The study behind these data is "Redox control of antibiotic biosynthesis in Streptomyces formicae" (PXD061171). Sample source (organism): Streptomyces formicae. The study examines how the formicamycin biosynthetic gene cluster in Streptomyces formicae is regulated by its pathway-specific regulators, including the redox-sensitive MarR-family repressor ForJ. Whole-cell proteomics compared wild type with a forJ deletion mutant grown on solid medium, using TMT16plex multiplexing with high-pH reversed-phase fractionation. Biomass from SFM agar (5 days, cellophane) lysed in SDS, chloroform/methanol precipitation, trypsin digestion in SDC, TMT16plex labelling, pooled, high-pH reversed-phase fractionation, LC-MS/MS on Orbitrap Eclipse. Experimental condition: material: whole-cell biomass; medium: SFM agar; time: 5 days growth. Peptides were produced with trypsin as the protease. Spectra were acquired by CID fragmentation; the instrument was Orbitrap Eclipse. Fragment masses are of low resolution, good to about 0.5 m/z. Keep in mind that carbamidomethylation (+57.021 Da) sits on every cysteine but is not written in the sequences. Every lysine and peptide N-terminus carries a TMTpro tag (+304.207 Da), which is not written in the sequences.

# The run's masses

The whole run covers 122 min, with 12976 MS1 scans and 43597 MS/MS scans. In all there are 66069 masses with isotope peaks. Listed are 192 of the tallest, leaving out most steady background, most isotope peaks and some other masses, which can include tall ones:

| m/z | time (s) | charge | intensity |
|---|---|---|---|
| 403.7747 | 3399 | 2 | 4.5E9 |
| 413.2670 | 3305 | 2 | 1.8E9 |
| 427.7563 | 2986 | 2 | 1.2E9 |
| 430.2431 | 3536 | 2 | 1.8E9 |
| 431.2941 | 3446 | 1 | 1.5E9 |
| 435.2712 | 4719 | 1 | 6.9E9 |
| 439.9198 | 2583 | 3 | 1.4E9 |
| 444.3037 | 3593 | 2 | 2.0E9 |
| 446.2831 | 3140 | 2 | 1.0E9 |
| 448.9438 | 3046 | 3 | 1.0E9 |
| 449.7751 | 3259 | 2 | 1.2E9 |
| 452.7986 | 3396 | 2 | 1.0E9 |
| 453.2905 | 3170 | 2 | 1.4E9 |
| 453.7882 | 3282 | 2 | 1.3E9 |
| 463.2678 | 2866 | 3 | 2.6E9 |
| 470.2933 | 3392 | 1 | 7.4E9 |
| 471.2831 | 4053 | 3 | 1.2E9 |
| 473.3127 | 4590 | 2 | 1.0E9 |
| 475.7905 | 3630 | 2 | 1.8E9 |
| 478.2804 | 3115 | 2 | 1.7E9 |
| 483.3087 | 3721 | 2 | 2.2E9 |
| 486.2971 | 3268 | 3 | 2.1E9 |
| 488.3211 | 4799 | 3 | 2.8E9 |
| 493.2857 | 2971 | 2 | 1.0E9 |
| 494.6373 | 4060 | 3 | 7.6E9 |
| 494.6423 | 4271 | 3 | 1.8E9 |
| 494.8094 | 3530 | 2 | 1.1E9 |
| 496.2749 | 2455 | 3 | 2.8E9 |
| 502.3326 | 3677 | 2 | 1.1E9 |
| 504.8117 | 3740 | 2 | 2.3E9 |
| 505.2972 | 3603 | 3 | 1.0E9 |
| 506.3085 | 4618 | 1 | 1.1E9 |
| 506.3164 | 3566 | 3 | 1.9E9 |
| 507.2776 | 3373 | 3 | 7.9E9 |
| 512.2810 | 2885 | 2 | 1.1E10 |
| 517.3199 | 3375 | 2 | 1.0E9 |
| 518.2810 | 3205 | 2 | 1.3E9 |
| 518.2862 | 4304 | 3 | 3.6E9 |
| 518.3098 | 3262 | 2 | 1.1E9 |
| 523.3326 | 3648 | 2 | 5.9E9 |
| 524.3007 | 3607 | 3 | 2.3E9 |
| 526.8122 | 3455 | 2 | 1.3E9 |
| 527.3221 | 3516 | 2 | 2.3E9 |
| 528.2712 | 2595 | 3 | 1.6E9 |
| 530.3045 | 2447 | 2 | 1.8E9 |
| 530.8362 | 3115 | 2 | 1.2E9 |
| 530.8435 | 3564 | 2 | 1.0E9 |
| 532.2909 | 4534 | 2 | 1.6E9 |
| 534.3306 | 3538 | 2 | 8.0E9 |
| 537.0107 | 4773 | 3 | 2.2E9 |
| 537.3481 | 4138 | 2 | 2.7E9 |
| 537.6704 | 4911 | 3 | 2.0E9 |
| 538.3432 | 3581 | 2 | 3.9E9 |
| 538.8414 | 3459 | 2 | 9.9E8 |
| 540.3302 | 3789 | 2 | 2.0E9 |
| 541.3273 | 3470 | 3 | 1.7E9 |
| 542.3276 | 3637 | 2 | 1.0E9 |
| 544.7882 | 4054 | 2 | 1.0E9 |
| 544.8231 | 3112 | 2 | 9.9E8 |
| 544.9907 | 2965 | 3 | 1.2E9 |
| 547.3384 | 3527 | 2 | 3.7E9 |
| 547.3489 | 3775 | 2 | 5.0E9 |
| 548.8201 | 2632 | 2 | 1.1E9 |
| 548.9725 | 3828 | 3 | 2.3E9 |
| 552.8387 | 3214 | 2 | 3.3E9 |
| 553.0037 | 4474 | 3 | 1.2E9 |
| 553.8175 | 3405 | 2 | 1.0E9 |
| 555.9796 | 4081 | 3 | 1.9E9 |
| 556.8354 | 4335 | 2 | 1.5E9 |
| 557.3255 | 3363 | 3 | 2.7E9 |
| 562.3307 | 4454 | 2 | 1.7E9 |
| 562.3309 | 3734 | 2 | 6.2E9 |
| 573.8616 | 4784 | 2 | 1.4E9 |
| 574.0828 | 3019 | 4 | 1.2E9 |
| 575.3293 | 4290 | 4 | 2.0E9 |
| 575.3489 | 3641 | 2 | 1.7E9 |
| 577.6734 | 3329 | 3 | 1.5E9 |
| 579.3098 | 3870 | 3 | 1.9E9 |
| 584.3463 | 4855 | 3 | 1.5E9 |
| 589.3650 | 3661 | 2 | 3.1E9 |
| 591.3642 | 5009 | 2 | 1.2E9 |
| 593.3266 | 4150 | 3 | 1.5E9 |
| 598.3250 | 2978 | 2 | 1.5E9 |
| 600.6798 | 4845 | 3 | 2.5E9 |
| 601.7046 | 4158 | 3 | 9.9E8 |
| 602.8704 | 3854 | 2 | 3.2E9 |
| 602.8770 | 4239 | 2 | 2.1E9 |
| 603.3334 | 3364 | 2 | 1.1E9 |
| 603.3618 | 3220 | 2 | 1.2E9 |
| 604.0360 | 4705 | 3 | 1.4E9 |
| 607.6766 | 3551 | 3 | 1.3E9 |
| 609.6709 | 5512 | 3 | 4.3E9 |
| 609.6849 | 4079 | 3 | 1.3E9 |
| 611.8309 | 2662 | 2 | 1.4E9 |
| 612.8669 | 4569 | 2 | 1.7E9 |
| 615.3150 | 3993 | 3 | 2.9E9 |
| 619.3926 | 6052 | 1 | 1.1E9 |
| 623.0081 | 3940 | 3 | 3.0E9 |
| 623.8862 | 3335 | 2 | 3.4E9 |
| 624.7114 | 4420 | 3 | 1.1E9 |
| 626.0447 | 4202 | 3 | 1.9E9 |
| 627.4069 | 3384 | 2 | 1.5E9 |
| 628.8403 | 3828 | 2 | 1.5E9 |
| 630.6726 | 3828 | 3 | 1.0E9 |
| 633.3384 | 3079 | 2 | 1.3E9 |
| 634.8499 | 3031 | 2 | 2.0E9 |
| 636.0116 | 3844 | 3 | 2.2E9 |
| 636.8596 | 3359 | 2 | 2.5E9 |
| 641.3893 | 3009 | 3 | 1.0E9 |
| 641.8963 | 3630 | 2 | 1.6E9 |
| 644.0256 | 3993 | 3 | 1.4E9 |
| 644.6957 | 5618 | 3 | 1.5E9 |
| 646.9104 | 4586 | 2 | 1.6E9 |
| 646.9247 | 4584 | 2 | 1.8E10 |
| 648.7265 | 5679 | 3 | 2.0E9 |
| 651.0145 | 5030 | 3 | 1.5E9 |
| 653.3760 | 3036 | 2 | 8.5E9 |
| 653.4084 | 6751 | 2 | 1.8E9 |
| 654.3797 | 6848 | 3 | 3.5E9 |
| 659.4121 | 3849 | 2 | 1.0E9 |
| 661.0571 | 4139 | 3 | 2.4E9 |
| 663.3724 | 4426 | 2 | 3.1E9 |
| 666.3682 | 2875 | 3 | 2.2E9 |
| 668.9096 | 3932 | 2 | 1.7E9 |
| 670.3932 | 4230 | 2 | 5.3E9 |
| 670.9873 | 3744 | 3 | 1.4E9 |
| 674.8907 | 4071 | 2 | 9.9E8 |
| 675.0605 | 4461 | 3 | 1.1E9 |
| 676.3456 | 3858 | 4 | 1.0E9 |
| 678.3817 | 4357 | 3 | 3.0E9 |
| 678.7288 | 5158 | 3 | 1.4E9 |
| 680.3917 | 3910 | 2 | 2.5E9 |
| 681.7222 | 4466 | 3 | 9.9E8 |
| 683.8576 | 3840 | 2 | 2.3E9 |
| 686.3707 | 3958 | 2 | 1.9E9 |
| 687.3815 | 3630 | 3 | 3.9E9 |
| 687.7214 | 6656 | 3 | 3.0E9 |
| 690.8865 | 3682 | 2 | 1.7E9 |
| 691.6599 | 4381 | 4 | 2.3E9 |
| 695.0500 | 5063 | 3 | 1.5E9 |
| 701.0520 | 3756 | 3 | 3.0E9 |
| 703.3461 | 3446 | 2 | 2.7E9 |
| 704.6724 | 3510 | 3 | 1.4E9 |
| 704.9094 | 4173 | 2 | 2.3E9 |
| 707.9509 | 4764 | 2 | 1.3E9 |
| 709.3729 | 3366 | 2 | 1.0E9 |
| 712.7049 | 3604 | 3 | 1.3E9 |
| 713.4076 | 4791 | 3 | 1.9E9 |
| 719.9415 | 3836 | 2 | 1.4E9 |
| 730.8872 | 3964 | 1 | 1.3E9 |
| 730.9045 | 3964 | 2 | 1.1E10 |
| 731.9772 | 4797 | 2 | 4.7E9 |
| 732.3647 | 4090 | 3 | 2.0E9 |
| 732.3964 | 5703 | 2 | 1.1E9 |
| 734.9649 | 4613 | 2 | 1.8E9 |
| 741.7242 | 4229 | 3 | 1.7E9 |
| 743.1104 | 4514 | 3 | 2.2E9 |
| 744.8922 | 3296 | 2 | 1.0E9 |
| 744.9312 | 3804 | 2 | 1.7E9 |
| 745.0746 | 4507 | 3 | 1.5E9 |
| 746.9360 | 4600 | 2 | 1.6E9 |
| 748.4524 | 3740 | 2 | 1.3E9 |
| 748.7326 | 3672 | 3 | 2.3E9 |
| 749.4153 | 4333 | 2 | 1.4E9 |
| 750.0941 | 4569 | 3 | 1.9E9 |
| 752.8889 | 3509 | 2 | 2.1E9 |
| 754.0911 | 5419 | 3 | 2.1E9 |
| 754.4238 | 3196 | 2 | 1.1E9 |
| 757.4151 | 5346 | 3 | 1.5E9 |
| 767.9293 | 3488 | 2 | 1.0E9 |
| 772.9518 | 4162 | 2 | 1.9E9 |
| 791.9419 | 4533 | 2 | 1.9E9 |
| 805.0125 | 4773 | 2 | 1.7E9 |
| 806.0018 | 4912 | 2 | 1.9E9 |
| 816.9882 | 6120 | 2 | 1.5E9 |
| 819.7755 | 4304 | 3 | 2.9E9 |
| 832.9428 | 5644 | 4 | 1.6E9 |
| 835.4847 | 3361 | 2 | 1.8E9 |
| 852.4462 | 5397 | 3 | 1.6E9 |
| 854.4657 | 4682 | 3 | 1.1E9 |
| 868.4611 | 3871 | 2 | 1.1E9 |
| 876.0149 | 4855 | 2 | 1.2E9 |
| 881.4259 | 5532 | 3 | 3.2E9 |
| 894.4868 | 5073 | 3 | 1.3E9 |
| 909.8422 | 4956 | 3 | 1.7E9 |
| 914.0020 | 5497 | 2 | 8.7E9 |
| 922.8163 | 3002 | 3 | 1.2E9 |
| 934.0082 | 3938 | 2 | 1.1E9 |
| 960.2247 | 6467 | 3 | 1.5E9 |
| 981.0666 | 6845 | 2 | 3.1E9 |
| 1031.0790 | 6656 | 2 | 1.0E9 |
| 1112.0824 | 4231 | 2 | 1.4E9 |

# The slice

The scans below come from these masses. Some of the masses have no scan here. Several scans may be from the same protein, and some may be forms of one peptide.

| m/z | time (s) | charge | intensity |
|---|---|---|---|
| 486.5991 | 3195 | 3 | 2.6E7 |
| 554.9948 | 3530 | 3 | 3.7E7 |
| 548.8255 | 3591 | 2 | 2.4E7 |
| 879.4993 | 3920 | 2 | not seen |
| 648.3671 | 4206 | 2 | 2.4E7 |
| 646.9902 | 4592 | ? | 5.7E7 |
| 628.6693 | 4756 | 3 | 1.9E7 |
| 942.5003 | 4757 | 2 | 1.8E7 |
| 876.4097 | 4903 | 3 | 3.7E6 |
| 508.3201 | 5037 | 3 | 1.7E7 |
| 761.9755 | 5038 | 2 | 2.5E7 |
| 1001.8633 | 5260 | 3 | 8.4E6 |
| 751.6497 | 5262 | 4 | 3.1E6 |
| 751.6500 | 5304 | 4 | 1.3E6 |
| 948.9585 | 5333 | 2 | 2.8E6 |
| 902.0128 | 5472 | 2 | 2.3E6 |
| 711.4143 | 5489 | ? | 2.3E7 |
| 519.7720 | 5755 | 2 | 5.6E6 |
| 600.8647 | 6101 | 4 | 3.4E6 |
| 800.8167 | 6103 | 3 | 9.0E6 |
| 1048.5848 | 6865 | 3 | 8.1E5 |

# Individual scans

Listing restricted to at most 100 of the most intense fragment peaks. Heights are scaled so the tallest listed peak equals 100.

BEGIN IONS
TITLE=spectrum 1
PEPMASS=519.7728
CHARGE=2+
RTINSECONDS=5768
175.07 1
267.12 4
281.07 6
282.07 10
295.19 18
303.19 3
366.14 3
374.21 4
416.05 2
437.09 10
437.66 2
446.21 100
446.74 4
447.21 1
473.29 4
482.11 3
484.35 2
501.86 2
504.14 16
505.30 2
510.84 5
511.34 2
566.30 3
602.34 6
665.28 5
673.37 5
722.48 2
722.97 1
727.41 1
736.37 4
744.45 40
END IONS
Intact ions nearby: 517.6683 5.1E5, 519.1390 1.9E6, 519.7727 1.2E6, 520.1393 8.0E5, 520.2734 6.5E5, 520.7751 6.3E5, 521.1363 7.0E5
Fragment ions: none made
Likeliest peptide: no reliable match

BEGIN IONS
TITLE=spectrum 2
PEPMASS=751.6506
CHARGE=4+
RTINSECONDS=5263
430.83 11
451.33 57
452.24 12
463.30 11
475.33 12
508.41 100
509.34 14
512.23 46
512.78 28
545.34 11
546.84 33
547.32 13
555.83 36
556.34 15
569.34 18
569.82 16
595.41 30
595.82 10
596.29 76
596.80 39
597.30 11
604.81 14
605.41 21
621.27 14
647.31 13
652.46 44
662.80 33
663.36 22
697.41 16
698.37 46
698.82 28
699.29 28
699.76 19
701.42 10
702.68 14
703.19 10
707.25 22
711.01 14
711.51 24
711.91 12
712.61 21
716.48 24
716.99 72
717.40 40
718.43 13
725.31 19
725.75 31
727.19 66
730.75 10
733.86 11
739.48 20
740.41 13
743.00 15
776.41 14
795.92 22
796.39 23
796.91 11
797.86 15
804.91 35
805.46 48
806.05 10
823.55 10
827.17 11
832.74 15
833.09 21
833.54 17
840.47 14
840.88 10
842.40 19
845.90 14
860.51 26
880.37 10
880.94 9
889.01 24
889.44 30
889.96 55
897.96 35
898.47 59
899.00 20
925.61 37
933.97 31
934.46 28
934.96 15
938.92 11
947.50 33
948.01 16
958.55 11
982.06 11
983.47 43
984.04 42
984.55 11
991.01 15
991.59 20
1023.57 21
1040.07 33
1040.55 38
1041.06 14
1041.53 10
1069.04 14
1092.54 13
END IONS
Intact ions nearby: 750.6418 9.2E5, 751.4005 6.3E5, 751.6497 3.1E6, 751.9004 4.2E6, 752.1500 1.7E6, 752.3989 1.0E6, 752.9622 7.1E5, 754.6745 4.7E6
Fragment ions: 451.33: y1, 508.41: y2, 595.41: y3, 652.46: y4, 739.48: y5, 925.61: y7, 804.91: y14 2+, 840.47: y15 2+, 897.96: y16 2+, 947.50: y17 2+, 475.33: b2, 647.31: b4, 860.51: b6, 1023.57: b7, 727.19: b12 2+, 933.97: b16 2+, 983.47: b17 2+, 1040.07: b18 2+, 452.24: y1 isotope, 509.34: y2 isotope
Likeliest peptide: AVN[Deamidated]GVNYSVDAGETLAVLGESGSGK (high); alternatively AVNGVN[Deamidated]YSVDAGETLAVLGESGSGK (very low)
Positional isomers that this scan does not fully resolve.
From: Oligopeptide transport system permease protein OppB (KY5_5214, A0A291QF49)

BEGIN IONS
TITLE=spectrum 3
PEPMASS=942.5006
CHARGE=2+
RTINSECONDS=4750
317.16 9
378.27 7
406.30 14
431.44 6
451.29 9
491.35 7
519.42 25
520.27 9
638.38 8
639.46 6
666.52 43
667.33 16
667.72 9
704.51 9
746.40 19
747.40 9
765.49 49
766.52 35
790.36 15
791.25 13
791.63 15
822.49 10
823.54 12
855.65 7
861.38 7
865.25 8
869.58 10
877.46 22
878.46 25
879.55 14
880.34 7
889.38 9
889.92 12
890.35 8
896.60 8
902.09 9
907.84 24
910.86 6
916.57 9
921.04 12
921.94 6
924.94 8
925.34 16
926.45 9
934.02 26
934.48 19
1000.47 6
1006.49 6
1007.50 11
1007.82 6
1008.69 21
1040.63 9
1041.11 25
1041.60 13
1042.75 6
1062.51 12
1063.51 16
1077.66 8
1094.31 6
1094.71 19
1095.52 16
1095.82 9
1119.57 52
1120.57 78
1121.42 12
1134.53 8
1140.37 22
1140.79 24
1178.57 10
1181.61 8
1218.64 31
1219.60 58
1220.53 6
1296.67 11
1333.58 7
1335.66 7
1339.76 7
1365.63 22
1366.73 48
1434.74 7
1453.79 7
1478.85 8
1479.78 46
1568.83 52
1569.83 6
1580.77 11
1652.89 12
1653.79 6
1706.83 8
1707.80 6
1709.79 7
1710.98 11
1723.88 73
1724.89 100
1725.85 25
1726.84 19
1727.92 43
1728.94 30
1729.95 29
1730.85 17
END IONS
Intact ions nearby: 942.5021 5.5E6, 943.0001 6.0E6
Fragment ions: 317.16: y3, 790.36: y7, 877.46: y8, 1062.51: y10, 1119.57: y11, 1218.64: y12, 1365.63: y13, 1478.85: y14, 406.30: b1, 519.42: b2, 666.52: b3, 765.49: b4, 822.49: b5, 879.55: b6, 1007.50: b7, 1094.71: b8, 1709.79: b14, 1077.66: b8-NH3, 1434.74: b11-H2O, 378.27: a1, 491.35: a2, 638.38: a3, 520.27: b2 isotope, 667.33: b3 isotope, 1095.52: b8 isotope
Likeliest peptide: TLFVGGQSPFNDAAR (very high)
From: Nucleoside ABC transporter, periplasmic nucleoside-binding protein (KY5_1470, A0A291Q4M9)

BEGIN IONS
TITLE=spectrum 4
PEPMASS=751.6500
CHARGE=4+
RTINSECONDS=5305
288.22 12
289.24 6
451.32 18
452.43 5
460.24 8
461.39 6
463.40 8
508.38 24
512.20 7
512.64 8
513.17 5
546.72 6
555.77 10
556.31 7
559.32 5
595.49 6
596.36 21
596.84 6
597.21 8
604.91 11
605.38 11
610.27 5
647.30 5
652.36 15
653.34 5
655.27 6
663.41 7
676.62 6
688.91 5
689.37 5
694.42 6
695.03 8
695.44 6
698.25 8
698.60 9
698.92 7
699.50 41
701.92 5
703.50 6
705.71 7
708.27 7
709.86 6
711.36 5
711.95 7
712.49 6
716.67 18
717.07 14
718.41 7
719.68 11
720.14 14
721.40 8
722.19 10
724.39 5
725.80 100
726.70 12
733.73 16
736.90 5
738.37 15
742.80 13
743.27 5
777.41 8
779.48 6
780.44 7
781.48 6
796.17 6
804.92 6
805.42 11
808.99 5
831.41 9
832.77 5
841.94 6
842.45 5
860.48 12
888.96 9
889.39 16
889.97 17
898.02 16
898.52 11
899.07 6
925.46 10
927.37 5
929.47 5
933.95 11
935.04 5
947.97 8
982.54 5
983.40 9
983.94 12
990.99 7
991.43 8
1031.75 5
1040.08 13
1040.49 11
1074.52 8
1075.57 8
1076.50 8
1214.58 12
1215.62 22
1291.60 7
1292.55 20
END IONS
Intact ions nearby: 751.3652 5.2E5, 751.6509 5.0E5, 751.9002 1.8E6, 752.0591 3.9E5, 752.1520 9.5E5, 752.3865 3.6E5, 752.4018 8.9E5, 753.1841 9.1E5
The same precursor as scan 2. The peaks in common include that scan's b17 2+, b18 2+, y1, y2, y3, y4, y7 and y16 2+.
Fragment ions: 451.32: y1, 508.38: y2, 595.49: y3, 652.36: y4, 925.46: y7, 463.40: y7 2+, 604.91: y10 2+, 711.95: y12 2+, 805.42: y14 2+, 898.02: y16 2+, 991.43: y18 2+, 647.30: b4, 860.48: b6, 933.95: b16 2+, 983.94: b17 2+, 1040.08: b18 2+, 721.40: y5-H2O, 452.43: y1 isotope, 653.34: y4 isotope
Likeliest peptide: AVN[Deamidated]GVNYSVDAGETLAVLGESGSGK (moderate)
From: Oligopeptide transport system permease protein OppB (KY5_5214, A0A291QF49), if the peptide is right

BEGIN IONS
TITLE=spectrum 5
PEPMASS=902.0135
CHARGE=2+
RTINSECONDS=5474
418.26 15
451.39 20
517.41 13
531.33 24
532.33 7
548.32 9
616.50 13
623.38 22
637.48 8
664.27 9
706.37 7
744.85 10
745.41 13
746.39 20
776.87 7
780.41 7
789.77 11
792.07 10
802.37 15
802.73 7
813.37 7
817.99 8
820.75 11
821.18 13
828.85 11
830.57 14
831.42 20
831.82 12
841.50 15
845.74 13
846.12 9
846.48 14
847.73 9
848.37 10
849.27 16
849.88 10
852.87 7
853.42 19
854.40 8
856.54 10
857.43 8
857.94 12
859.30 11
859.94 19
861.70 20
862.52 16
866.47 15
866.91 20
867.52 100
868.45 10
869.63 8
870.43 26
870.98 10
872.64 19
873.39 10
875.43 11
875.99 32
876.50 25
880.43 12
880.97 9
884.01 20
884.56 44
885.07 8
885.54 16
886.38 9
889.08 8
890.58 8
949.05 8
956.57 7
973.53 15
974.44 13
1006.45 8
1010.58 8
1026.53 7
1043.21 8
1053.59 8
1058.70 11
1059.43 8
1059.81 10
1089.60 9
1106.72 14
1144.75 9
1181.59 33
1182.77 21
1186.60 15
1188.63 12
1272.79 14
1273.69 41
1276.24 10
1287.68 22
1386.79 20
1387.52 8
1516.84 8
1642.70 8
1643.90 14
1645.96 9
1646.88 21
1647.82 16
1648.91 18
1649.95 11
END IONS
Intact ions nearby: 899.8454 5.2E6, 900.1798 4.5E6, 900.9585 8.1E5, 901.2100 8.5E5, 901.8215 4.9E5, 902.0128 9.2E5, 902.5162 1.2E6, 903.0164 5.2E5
Fragment ions: 531.33: y5, 745.41: y7, 973.53: y9, 418.26: b1, 517.41: b2, 616.50: b3, 830.57: b5, 1058.70: b7, 1272.79: b9, 1386.79: b11, 956.57: y9-NH3, 802.73: a5, 532.33: y5 isotope
Likeliest peptide: LVVVDLDVDGGELR (high)
From: Lipoate-protein ligase A (KY5_6762c, A0A291QJ03)

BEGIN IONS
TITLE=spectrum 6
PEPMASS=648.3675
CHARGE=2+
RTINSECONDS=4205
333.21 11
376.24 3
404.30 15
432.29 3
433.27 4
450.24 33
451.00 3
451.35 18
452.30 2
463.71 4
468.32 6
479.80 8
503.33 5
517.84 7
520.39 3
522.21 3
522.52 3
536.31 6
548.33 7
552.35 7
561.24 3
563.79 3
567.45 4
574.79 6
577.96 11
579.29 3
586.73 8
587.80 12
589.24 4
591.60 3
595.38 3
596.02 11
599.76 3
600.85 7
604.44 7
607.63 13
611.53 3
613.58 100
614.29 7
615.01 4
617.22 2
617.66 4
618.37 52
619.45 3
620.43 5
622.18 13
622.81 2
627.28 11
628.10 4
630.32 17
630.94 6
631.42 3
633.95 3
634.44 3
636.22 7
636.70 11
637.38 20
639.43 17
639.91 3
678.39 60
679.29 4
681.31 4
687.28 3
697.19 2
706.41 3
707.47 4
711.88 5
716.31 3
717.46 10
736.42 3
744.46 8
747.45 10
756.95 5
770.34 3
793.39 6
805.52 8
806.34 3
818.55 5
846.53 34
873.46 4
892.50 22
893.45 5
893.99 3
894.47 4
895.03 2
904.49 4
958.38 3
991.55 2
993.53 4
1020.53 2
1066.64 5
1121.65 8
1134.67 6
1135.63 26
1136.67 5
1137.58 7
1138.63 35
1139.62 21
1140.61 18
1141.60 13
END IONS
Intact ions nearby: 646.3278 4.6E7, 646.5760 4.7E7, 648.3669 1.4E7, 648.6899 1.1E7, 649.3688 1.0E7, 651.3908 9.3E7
Fragment ions: 450.24: y4, 579.29: y5, 678.39: y6, 793.39: y7, 892.50: y8, 404.30: b1, 503.33: b2, 618.37: b3, 717.46: b4, 846.53: b5, 993.53: b6, 1121.65: b8, 433.27: y4-NH3, 376.24: a1, 639.43: precursor-H2O 2+, 619.45: b3 isotope, 679.29: y6 isotope, 893.45: y8 isotope
Likeliest peptide: VVDVEFGAR (very high)
From: Methyltransferase FkbM domain-containing protein (KY5_4302, A0A291QBZ5)

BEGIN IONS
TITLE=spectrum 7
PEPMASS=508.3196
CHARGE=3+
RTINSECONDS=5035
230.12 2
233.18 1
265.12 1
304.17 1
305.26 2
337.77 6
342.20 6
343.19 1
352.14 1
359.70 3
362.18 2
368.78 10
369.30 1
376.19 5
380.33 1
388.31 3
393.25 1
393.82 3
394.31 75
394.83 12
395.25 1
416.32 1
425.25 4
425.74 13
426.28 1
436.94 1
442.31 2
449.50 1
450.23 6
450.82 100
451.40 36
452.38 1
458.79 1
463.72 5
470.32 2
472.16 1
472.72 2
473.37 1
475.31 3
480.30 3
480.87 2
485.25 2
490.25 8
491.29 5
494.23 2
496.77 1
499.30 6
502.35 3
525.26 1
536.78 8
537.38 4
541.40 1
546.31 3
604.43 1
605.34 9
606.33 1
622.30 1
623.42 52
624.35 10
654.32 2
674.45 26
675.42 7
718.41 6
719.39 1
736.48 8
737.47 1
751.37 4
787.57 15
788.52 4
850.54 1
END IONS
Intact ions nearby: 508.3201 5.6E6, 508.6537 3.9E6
Fragment ions: 451.40: y1, 623.42: y3, 736.48: y4, 368.78: y4 2+, 425.74: y5 2+, 475.31: b2, 546.31: b3, 674.45: b4, 337.77: b4 2+, 787.57: b5, 394.31: b5 2+, 450.82: b6 2+, 605.34: y3-H2O, 452.38: y1 isotope, 606.33: y3-H2O isotope, 624.35: y3 isotope, 675.42: b4 isotope, 737.47: y4 isotope, 788.52: b5 isotope
Likeliest peptide: GIAQILDGK (very high)
From: Nucleoside ABC transporter, periplasmic nucleoside-binding protein (KY5_1470, A0A291Q4M9)

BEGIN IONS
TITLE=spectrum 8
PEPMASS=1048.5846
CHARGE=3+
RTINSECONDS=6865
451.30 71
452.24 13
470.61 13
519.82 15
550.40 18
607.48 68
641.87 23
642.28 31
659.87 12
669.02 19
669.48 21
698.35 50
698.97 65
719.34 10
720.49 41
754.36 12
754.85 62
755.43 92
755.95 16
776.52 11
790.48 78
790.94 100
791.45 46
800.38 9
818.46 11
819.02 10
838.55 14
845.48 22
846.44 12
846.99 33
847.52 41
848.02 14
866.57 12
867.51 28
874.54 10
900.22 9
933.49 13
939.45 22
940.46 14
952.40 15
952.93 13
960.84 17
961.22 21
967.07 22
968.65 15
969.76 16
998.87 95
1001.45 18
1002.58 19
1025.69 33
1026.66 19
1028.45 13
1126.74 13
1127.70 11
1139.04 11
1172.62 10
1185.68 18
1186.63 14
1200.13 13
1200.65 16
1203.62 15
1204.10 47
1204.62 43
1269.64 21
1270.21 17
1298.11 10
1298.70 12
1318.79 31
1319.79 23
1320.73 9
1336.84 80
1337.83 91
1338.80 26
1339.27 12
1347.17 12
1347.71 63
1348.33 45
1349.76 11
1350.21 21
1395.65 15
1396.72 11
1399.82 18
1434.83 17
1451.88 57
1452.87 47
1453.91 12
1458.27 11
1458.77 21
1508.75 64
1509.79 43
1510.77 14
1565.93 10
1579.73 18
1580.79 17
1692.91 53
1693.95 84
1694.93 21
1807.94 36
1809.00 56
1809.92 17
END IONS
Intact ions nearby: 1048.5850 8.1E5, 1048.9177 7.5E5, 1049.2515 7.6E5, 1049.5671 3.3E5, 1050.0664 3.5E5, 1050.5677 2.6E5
Fragment ions: 451.30: y1, 550.40: y2, 607.48: y3, 720.49: y4, 867.51: y5, 968.65: y6, 1025.69: y7, 1126.74: y8, 1336.84: y10, 669.02: y10 2+, 1451.88: y11, 818.46: y13 2+, 776.52: b5, 939.45: b6, 1395.65: b10, 1508.75: b11, 1579.73: b12, 790.48: b12 2+, 1692.91: b13, 846.99: b13 2+, 1807.94: b14, 952.93: b15 2+, 1139.04: b19 2+, 1347.71: b23 2+, 1434.83: y11-NH3, 1203.62: b20-H2O 2+, 452.24: y1 isotope, 940.46: b6 isotope, 1026.66: y7 isotope, 1127.70: y8 isotope, 1396.72: b10 isotope, 1452.87: y11 isotope, 1509.79: b11 isotope, 1580.79: b12 isotope
Likeliest peptide: DVADAYVDELIALDPITGTFLGVK (very high)
From: Uncharacterized protein (KY5_0425, A0A291Q1P0)

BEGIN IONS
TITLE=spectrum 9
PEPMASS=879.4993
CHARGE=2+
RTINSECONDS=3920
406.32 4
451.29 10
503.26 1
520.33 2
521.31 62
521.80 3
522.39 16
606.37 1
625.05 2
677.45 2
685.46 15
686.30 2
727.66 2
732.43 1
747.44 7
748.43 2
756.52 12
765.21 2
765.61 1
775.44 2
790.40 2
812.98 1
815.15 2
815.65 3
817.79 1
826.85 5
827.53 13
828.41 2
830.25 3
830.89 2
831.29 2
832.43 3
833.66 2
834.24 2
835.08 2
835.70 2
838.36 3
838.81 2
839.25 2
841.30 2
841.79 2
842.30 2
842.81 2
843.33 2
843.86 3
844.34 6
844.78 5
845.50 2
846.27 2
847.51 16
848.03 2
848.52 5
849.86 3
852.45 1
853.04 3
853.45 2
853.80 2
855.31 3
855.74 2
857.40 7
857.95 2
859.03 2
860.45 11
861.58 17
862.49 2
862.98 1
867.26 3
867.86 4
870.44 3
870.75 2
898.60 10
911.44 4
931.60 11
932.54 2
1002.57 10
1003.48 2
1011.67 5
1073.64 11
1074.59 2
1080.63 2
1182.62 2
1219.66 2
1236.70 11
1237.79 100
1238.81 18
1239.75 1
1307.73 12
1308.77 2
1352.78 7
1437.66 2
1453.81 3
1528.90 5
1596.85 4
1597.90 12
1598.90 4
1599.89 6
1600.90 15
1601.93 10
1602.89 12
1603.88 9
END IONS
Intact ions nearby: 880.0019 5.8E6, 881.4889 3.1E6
Fragment ions: 451.29: y1, 522.39: y2, 685.46: y3, 756.52: y4, 827.53: y5, 898.60: y6, 1011.67: y7, 1237.79: y9, 1352.78: y10, 406.32: b1, 521.31: b2, 747.44: b4, 860.45: b5, 931.60: b6, 1002.57: b7, 1073.64: b8, 1236.70: b9, 1307.73: b10, 686.30: y3 isotope, 748.43: b4 isotope, 828.41: y5 isotope, 932.54: b6 isotope, 1003.48: b7 isotope, 1074.59: b8 isotope, 1238.81: y9 isotope, 1308.77: b10 isotope
Likeliest peptide: TDPELAAAYAK (very high)
From: Putative toxin to DivIC (KY5_3291c, A0A291Q9D8)

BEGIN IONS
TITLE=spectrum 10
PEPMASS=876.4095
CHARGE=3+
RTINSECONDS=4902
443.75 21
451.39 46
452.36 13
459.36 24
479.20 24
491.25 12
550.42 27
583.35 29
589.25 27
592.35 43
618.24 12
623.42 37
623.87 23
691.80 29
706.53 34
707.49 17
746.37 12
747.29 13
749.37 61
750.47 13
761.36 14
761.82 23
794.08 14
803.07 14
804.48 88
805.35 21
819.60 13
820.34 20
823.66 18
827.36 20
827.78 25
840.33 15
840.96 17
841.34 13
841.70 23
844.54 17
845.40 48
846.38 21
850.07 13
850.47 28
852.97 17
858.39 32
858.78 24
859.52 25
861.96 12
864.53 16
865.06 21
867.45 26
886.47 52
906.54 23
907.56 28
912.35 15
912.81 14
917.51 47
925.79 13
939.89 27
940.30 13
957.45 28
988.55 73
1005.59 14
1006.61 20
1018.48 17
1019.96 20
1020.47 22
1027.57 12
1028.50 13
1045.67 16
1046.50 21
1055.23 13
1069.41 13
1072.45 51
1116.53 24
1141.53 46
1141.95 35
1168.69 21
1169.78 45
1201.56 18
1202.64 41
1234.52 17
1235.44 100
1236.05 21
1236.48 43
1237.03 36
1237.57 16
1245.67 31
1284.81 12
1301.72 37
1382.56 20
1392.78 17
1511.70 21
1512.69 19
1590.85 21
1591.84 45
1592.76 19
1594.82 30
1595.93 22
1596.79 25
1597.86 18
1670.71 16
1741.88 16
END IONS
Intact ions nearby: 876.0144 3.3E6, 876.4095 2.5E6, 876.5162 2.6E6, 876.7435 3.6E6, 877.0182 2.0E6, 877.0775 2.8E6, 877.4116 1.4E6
Fragment ions: 589.25: y5, 749.37: y6, 886.47: y7, 443.75: y7 2+, 957.45: y8, 479.20: y8 2+, 1072.45: y9, 1235.44: y10, 618.24: y10 2+, 1382.56: y11, 691.80: y11 2+, 1511.70: y12, 820.34: y13 2+, 912.35: y15 2+, 1018.48: y17 2+, 491.25: b1, 592.35: b2, 804.48: b4, 917.51: b5, 988.55: b6, 1116.53: b7, 1245.67: b8, 1392.78: b9, 1741.88: b12, 939.89: b13 2+, 1019.96: b14 2+, 1141.53: b16 2+, 750.47: y6 isotope, 805.35: b4 isotope, 1512.69: y12 isotope
Likeliest peptide: WTPDLAQEFYDAHCSRPTE (very high)
From: Uncharacterized protein (KY5_0425, A0A291Q1P0)

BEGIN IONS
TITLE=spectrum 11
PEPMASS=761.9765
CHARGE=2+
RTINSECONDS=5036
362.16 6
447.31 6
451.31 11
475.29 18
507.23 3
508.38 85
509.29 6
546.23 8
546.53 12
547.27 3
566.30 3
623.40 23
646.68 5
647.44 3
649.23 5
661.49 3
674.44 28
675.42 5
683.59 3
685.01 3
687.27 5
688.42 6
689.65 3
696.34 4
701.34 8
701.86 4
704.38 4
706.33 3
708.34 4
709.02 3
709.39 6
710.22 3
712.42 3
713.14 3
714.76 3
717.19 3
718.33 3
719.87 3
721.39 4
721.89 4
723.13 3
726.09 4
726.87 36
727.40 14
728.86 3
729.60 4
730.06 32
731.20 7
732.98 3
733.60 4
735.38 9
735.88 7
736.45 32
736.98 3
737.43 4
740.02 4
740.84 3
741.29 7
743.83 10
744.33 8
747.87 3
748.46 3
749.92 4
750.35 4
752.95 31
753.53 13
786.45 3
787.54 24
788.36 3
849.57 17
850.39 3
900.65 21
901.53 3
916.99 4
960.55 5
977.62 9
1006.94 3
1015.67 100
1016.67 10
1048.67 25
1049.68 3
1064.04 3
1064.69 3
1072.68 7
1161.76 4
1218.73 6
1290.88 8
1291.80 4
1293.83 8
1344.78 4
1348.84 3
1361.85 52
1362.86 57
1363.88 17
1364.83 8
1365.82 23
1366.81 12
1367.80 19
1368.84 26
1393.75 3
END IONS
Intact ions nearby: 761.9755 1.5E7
The same neutral mass as scan 7, in a different charge state and at about the same time. The peaks in common include scan 7's b2, b3, b4, b5, y1, y3 and y4.
Fragment ions: 451.31: y1, 508.38: y2, 623.40: y3, 736.45: y4, 849.57: y5, 977.62: y6, 1048.67: y7, 1161.76: y8, 475.29: b2, 546.53: b3, 674.44: b4, 787.54: b5, 900.65: b6, 1015.67: b7, 1072.68: b8, 447.31: a2, 752.95: precursor-H2O 2+, 509.29: y2 isotope, 675.42: b4 isotope, 788.36: b5 isotope, 850.39: y5 isotope, 901.53: b6 isotope, 1016.67: b7 isotope, 1049.68: y7 isotope
Likeliest peptide: GIAQILDGK (very high)
From: Nucleoside ABC transporter, periplasmic nucleoside-binding protein (KY5_1470, A0A291Q4M9)

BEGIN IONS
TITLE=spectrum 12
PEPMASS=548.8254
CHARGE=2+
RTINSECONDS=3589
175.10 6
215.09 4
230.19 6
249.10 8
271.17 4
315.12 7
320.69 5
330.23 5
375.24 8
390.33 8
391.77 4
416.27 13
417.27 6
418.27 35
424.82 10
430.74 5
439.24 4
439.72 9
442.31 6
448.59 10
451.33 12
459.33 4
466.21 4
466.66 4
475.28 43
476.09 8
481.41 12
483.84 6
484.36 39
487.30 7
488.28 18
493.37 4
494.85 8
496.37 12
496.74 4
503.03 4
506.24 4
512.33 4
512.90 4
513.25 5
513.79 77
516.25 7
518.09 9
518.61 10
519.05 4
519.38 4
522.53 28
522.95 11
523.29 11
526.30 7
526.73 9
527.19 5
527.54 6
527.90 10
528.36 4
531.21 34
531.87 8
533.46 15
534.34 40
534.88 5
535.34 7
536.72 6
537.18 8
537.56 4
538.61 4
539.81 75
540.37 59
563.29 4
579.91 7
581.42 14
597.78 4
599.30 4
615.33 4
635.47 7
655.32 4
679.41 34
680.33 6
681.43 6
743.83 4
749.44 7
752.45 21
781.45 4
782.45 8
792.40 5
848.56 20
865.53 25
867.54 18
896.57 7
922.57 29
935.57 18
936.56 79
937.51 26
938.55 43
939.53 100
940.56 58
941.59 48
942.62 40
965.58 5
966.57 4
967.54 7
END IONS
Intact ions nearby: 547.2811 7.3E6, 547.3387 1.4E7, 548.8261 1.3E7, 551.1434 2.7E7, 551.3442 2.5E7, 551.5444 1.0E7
Fragment ions: 175.10: y1, 459.33: y4, 516.25: y5, 679.41: y6, 418.27: b1, 581.42: b2, 752.45: b4, 865.53: b5, 922.57: b6, 215.09: y2-NH3, 442.31: y4-NH3, 563.29: b2-H2O, 848.56: b5-NH3, 390.33: a1, 539.81: precursor-H2O 2+, 680.33: y6 isotope
Likeliest peptide: LYGNLGR (high)
From: tRNA-2-methylthio-N(6)-dimethylallyladenosine synthase (miaB, A0A291QH48)

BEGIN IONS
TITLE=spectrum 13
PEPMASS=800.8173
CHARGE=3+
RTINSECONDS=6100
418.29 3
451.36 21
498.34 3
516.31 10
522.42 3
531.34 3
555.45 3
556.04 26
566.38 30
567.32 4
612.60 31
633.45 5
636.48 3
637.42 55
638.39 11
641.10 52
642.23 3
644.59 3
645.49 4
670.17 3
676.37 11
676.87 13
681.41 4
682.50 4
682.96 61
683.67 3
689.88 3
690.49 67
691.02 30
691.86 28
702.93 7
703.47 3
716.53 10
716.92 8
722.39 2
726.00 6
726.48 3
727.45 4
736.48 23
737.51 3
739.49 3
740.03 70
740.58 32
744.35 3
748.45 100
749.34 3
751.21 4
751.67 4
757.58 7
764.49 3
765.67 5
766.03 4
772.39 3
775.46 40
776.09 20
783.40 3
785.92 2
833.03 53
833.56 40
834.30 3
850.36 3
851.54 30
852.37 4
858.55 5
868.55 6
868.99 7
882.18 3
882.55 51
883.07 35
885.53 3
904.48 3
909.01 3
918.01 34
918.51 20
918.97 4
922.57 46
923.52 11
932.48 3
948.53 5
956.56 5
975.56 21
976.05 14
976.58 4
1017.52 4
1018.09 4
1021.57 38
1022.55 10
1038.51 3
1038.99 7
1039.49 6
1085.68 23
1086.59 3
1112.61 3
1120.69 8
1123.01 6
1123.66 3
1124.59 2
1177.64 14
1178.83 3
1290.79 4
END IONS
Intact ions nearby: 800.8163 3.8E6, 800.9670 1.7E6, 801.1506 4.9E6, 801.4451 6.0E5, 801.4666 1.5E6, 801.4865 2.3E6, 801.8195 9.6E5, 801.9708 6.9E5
Fragment ions: 451.36: y1, 566.38: y2, 637.42: y3, 736.48: y4, 851.54: y5, 922.57: y6, 1021.57: y7, 1120.69: y8, 1177.64: y9, 1290.79: y10, 703.47: y11 2+, 418.29: b1, 531.34: b2, 644.59: b3, 757.58: b4, 858.55: b5, 556.04: b7 2+, 612.60: b8 2+, 641.10: b9 2+, 690.49: b10 2+, 740.03: b11 2+, 775.46: b12 2+, 833.03: b13 2+, 882.55: b14 2+, 918.01: b15 2+, 975.56: b16 2+, 567.32: y2 isotope, 638.39: y3 isotope, 737.51: y4 isotope, 852.37: y5 isotope, 923.52: y6 isotope, 1022.55: y7 isotope, 1178.83: y9 isotope
Likeliest peptide: LILITHDLGVVADVADK (very high)
From: Oligopeptide transport system permease protein OppB (KY5_5214, A0A291QF49)

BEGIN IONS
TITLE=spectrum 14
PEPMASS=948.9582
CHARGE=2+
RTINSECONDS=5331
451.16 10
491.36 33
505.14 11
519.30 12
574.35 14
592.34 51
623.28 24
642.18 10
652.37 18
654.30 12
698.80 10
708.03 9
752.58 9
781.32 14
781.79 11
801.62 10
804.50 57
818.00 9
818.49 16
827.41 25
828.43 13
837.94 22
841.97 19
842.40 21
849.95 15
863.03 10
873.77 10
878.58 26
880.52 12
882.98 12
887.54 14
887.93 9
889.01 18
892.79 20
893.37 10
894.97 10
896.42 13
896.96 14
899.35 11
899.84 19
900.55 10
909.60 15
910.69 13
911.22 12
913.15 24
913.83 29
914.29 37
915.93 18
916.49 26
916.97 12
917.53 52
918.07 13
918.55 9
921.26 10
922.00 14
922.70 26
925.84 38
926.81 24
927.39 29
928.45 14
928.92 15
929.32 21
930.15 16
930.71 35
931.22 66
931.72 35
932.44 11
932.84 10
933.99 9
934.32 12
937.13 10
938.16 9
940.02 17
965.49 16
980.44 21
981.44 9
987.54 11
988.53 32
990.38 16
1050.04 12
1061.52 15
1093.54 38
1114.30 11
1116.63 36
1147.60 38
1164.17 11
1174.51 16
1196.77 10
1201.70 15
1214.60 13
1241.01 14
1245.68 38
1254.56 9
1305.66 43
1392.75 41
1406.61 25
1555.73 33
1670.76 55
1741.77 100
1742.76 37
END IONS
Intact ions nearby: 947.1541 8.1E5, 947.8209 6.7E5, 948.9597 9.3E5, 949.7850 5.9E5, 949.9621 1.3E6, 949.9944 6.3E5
Relative to scan 10, this peptide measures about 730.30 Da lighter. Recurring here: that scan's b2, b4, b5, b6, b7, b8, b9 and b12. Moved by the same mass: that scan's y10 to 505.14 (y4 here), y11 to 652.37 (y5 here), y12 to 781.32 (y6 here).
Fragment ions: 505.14: y4, 652.37: y5, 781.32: y6, 980.44: y8, 1093.54: y9, 1305.66: y11, 1406.61: y12, 491.36: b1, 592.34: b2, 804.50: b4, 917.53: b5, 988.53: b6, 1116.63: b7, 1245.68: b8, 1392.75: b9, 1555.73: b10, 1670.76: b11, 1741.77: b12, 574.35: b2-H2O, 940.02: precursor-H2O 2+, 981.44: y8 isotope, 1742.76: b12 isotope
Likeliest peptide: WTPDLAQEFYDAH (very high)
From: Uncharacterized protein (KY5_0425, A0A291Q1P0)

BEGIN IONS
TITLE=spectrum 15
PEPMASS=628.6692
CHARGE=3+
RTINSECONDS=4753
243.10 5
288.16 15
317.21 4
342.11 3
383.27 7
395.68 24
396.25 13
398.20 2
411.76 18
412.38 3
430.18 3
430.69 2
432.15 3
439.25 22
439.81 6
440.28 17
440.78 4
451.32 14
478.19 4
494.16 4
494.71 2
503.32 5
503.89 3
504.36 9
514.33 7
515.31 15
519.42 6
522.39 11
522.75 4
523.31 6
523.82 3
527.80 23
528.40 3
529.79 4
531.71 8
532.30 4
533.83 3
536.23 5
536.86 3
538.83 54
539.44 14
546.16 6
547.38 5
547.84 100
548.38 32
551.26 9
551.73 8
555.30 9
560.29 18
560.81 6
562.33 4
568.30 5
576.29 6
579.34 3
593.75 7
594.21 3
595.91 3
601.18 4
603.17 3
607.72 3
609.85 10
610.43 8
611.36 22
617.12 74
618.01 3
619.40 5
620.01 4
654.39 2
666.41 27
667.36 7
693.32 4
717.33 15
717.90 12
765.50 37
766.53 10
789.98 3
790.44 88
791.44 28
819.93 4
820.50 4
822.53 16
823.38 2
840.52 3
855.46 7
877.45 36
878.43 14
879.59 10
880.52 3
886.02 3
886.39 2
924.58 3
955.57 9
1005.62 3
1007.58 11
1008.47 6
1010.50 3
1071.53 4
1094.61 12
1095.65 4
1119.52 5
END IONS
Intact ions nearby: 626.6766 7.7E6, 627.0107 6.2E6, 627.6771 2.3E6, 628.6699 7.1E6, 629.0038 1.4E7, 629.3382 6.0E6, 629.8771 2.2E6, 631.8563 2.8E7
The same neutral mass as scan 3, at another charge and at about the same time. The peaks in common include scan 3's b4, b5, b7, b8, y3, y7, y8 and y11.
Fragment ions: 317.21: y3, 432.15: y4, 693.32: y6, 790.44: y7, 395.68: y7 2+, 877.45: y8, 439.25: y8 2+, 503.32: y9 2+, 531.71: y10 2+, 1119.52: y11, 560.29: y11 2+, 609.85: y12 2+, 519.42: b2, 666.41: b3, 765.50: b4, 822.53: b5, 411.76: b5 2+, 1007.58: b7, 504.36: b7 2+, 1094.61: b8, 547.84: b8 2+, 551.26: y11-H2O 2+, 538.83: b8-H2O 2+, 717.90: b11-H2O 2+, 667.36: b3 isotope, 766.53: b4 isotope, 791.44: y7 isotope, 823.38: b5 isotope, 878.43: y8 isotope, 1008.47: b7 isotope, 1095.65: b8 isotope
Likeliest peptide: TLFVGGQSPFNDAAR (very high)
From: Nucleoside ABC transporter, periplasmic nucleoside-binding protein (KY5_1470, A0A291Q4M9)

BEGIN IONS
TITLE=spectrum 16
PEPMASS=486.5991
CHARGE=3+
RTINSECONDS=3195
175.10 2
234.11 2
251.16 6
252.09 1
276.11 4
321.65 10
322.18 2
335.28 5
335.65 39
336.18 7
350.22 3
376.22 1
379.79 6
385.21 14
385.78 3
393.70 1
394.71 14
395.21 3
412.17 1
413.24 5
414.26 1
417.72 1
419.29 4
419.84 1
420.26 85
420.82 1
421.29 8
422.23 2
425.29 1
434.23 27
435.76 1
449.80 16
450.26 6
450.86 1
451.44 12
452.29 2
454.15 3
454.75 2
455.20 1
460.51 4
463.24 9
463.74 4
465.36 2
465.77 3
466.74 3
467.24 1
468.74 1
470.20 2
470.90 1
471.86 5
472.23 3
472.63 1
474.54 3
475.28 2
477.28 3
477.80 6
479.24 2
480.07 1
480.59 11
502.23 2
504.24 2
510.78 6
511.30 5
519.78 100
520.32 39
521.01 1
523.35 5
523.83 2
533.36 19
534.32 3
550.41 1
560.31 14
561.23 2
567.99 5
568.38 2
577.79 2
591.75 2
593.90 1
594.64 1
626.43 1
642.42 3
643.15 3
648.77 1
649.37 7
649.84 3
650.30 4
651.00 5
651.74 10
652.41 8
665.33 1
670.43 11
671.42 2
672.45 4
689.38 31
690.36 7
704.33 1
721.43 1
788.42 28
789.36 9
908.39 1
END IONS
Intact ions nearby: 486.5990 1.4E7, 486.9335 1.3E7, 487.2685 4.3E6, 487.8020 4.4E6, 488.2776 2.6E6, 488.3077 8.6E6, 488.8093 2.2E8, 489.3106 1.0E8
Fragment ions: 276.11: y2, 413.24: y3, 560.31: y4, 689.38: y5, 788.42: y6, 394.71: y6 2+, 463.24: y7 2+, 519.78: y8 2+, 420.26: b1, 533.36: b2, 670.43: b3, 335.65: b3 2+, 385.21: b4 2+, 449.80: b5 2+, 523.35: b6 2+, 652.41: b3-H2O, 480.59: precursor-H2O 3+, 414.26: y3 isotope, 534.32: b2 isotope, 561.23: y4 isotope, 671.42: b3 isotope, 690.36: y5 isotope, 789.36: y6 isotope
Likeliest peptide: DLHVEFHTR (very high)
From: Oligopeptide transport system permease protein OppB (KY5_5214, A0A291QF49)

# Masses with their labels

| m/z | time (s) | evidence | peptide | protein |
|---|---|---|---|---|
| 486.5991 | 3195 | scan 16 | DLHVEFHTR | Oligopeptide transport system permease protein OppB (A0A291QF49) |
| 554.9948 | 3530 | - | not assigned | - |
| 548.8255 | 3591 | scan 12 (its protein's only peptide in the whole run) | LYGNLGR | miaB (rests on one peptide) |
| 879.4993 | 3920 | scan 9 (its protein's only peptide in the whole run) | TDPELAAAYAK | Putative toxin to DivIC (A0A291Q9D8) (rests on one peptide) |
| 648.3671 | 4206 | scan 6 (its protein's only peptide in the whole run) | VVDVEFGAR | Methyltransferase FkbM domain-containing protein (A0A291QBZ5) (rests on one peptide) |
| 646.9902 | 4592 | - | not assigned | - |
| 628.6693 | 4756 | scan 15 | TLFVGGQSPFNDAAR | Nucleoside ABC transporter, periplasmic nucleoside-binding protein (A0A291Q4M9) |
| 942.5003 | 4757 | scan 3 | TLFVGGQSPFNDAAR | Nucleoside ABC transporter, periplasmic nucleoside-binding protein (A0A291Q4M9) |
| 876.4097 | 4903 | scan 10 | WTPDLAQEFYDAHCSRPTE | Uncharacterized protein (A0A291Q1P0) |
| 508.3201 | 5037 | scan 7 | GIAQILDGK | Nucleoside ABC transporter, periplasmic nucleoside-binding protein (A0A291Q4M9) |
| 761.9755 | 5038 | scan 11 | GIAQILDGK | Nucleoside ABC transporter, periplasmic nucleoside-binding protein (A0A291Q4M9) |
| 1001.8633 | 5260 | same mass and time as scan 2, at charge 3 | AVN[Deamidated]GVNYSVDAGETLAVLGESGSGK (site uncertain) | Oligopeptide transport system permease protein OppB (A0A291QF49) |
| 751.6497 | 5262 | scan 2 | AVN[Deamidated]GVNYSVDAGETLAVLGESGSGK (site uncertain) | Oligopeptide transport system permease protein OppB (A0A291QF49) |
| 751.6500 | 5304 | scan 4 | AVN[Deamidated]GVNYSVDAGETLAVLGESGSGK (uncertain) | Oligopeptide transport system permease protein OppB (A0A291QF49), if the peptide is right |
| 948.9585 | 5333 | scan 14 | WTPDLAQEFYDAH | Uncharacterized protein (A0A291Q1P0) |
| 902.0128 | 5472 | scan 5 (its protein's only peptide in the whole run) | LVVVDLDVDGGELR | Lipoate-protein ligase A (A0A291QJ03) (rests on one peptide) |
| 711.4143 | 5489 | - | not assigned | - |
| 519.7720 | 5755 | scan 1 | not assigned | - |
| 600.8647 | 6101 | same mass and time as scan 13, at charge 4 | LILITHDLGVVADVADK | Oligopeptide transport system permease protein OppB (A0A291QF49) |
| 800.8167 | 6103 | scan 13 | LILITHDLGVVADVADK | Oligopeptide transport system permease protein OppB (A0A291QF49) |
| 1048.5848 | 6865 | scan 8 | DVADAYVDELIALDPITGTFLGVK | Uncharacterized protein (A0A291Q1P0) |

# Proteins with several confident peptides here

- Scans 2, 13 and 16: 3 peptides of Oligopeptide transport system permease protein OppB (KY5_5214, A0A291QF49). These scans cover residues 29-37, 43-67 and 229-245 of its 353 residues. Scan 4 may belong here too.
- Scans 3, 7, 11 and 15: 2 peptides of Nucleoside ABC transporter, periplasmic nucleoside-binding protein (KY5_1470, A0A291Q4M9). These scans cover residues 198-212 and 280-288 of its 349 residues.
- Scans 8, 10 and 14: 3 peptides of Uncharacterized protein (KY5_0425, A0A291Q1P0). These scans cover residues 17-40 and 484-502 of its 570 residues.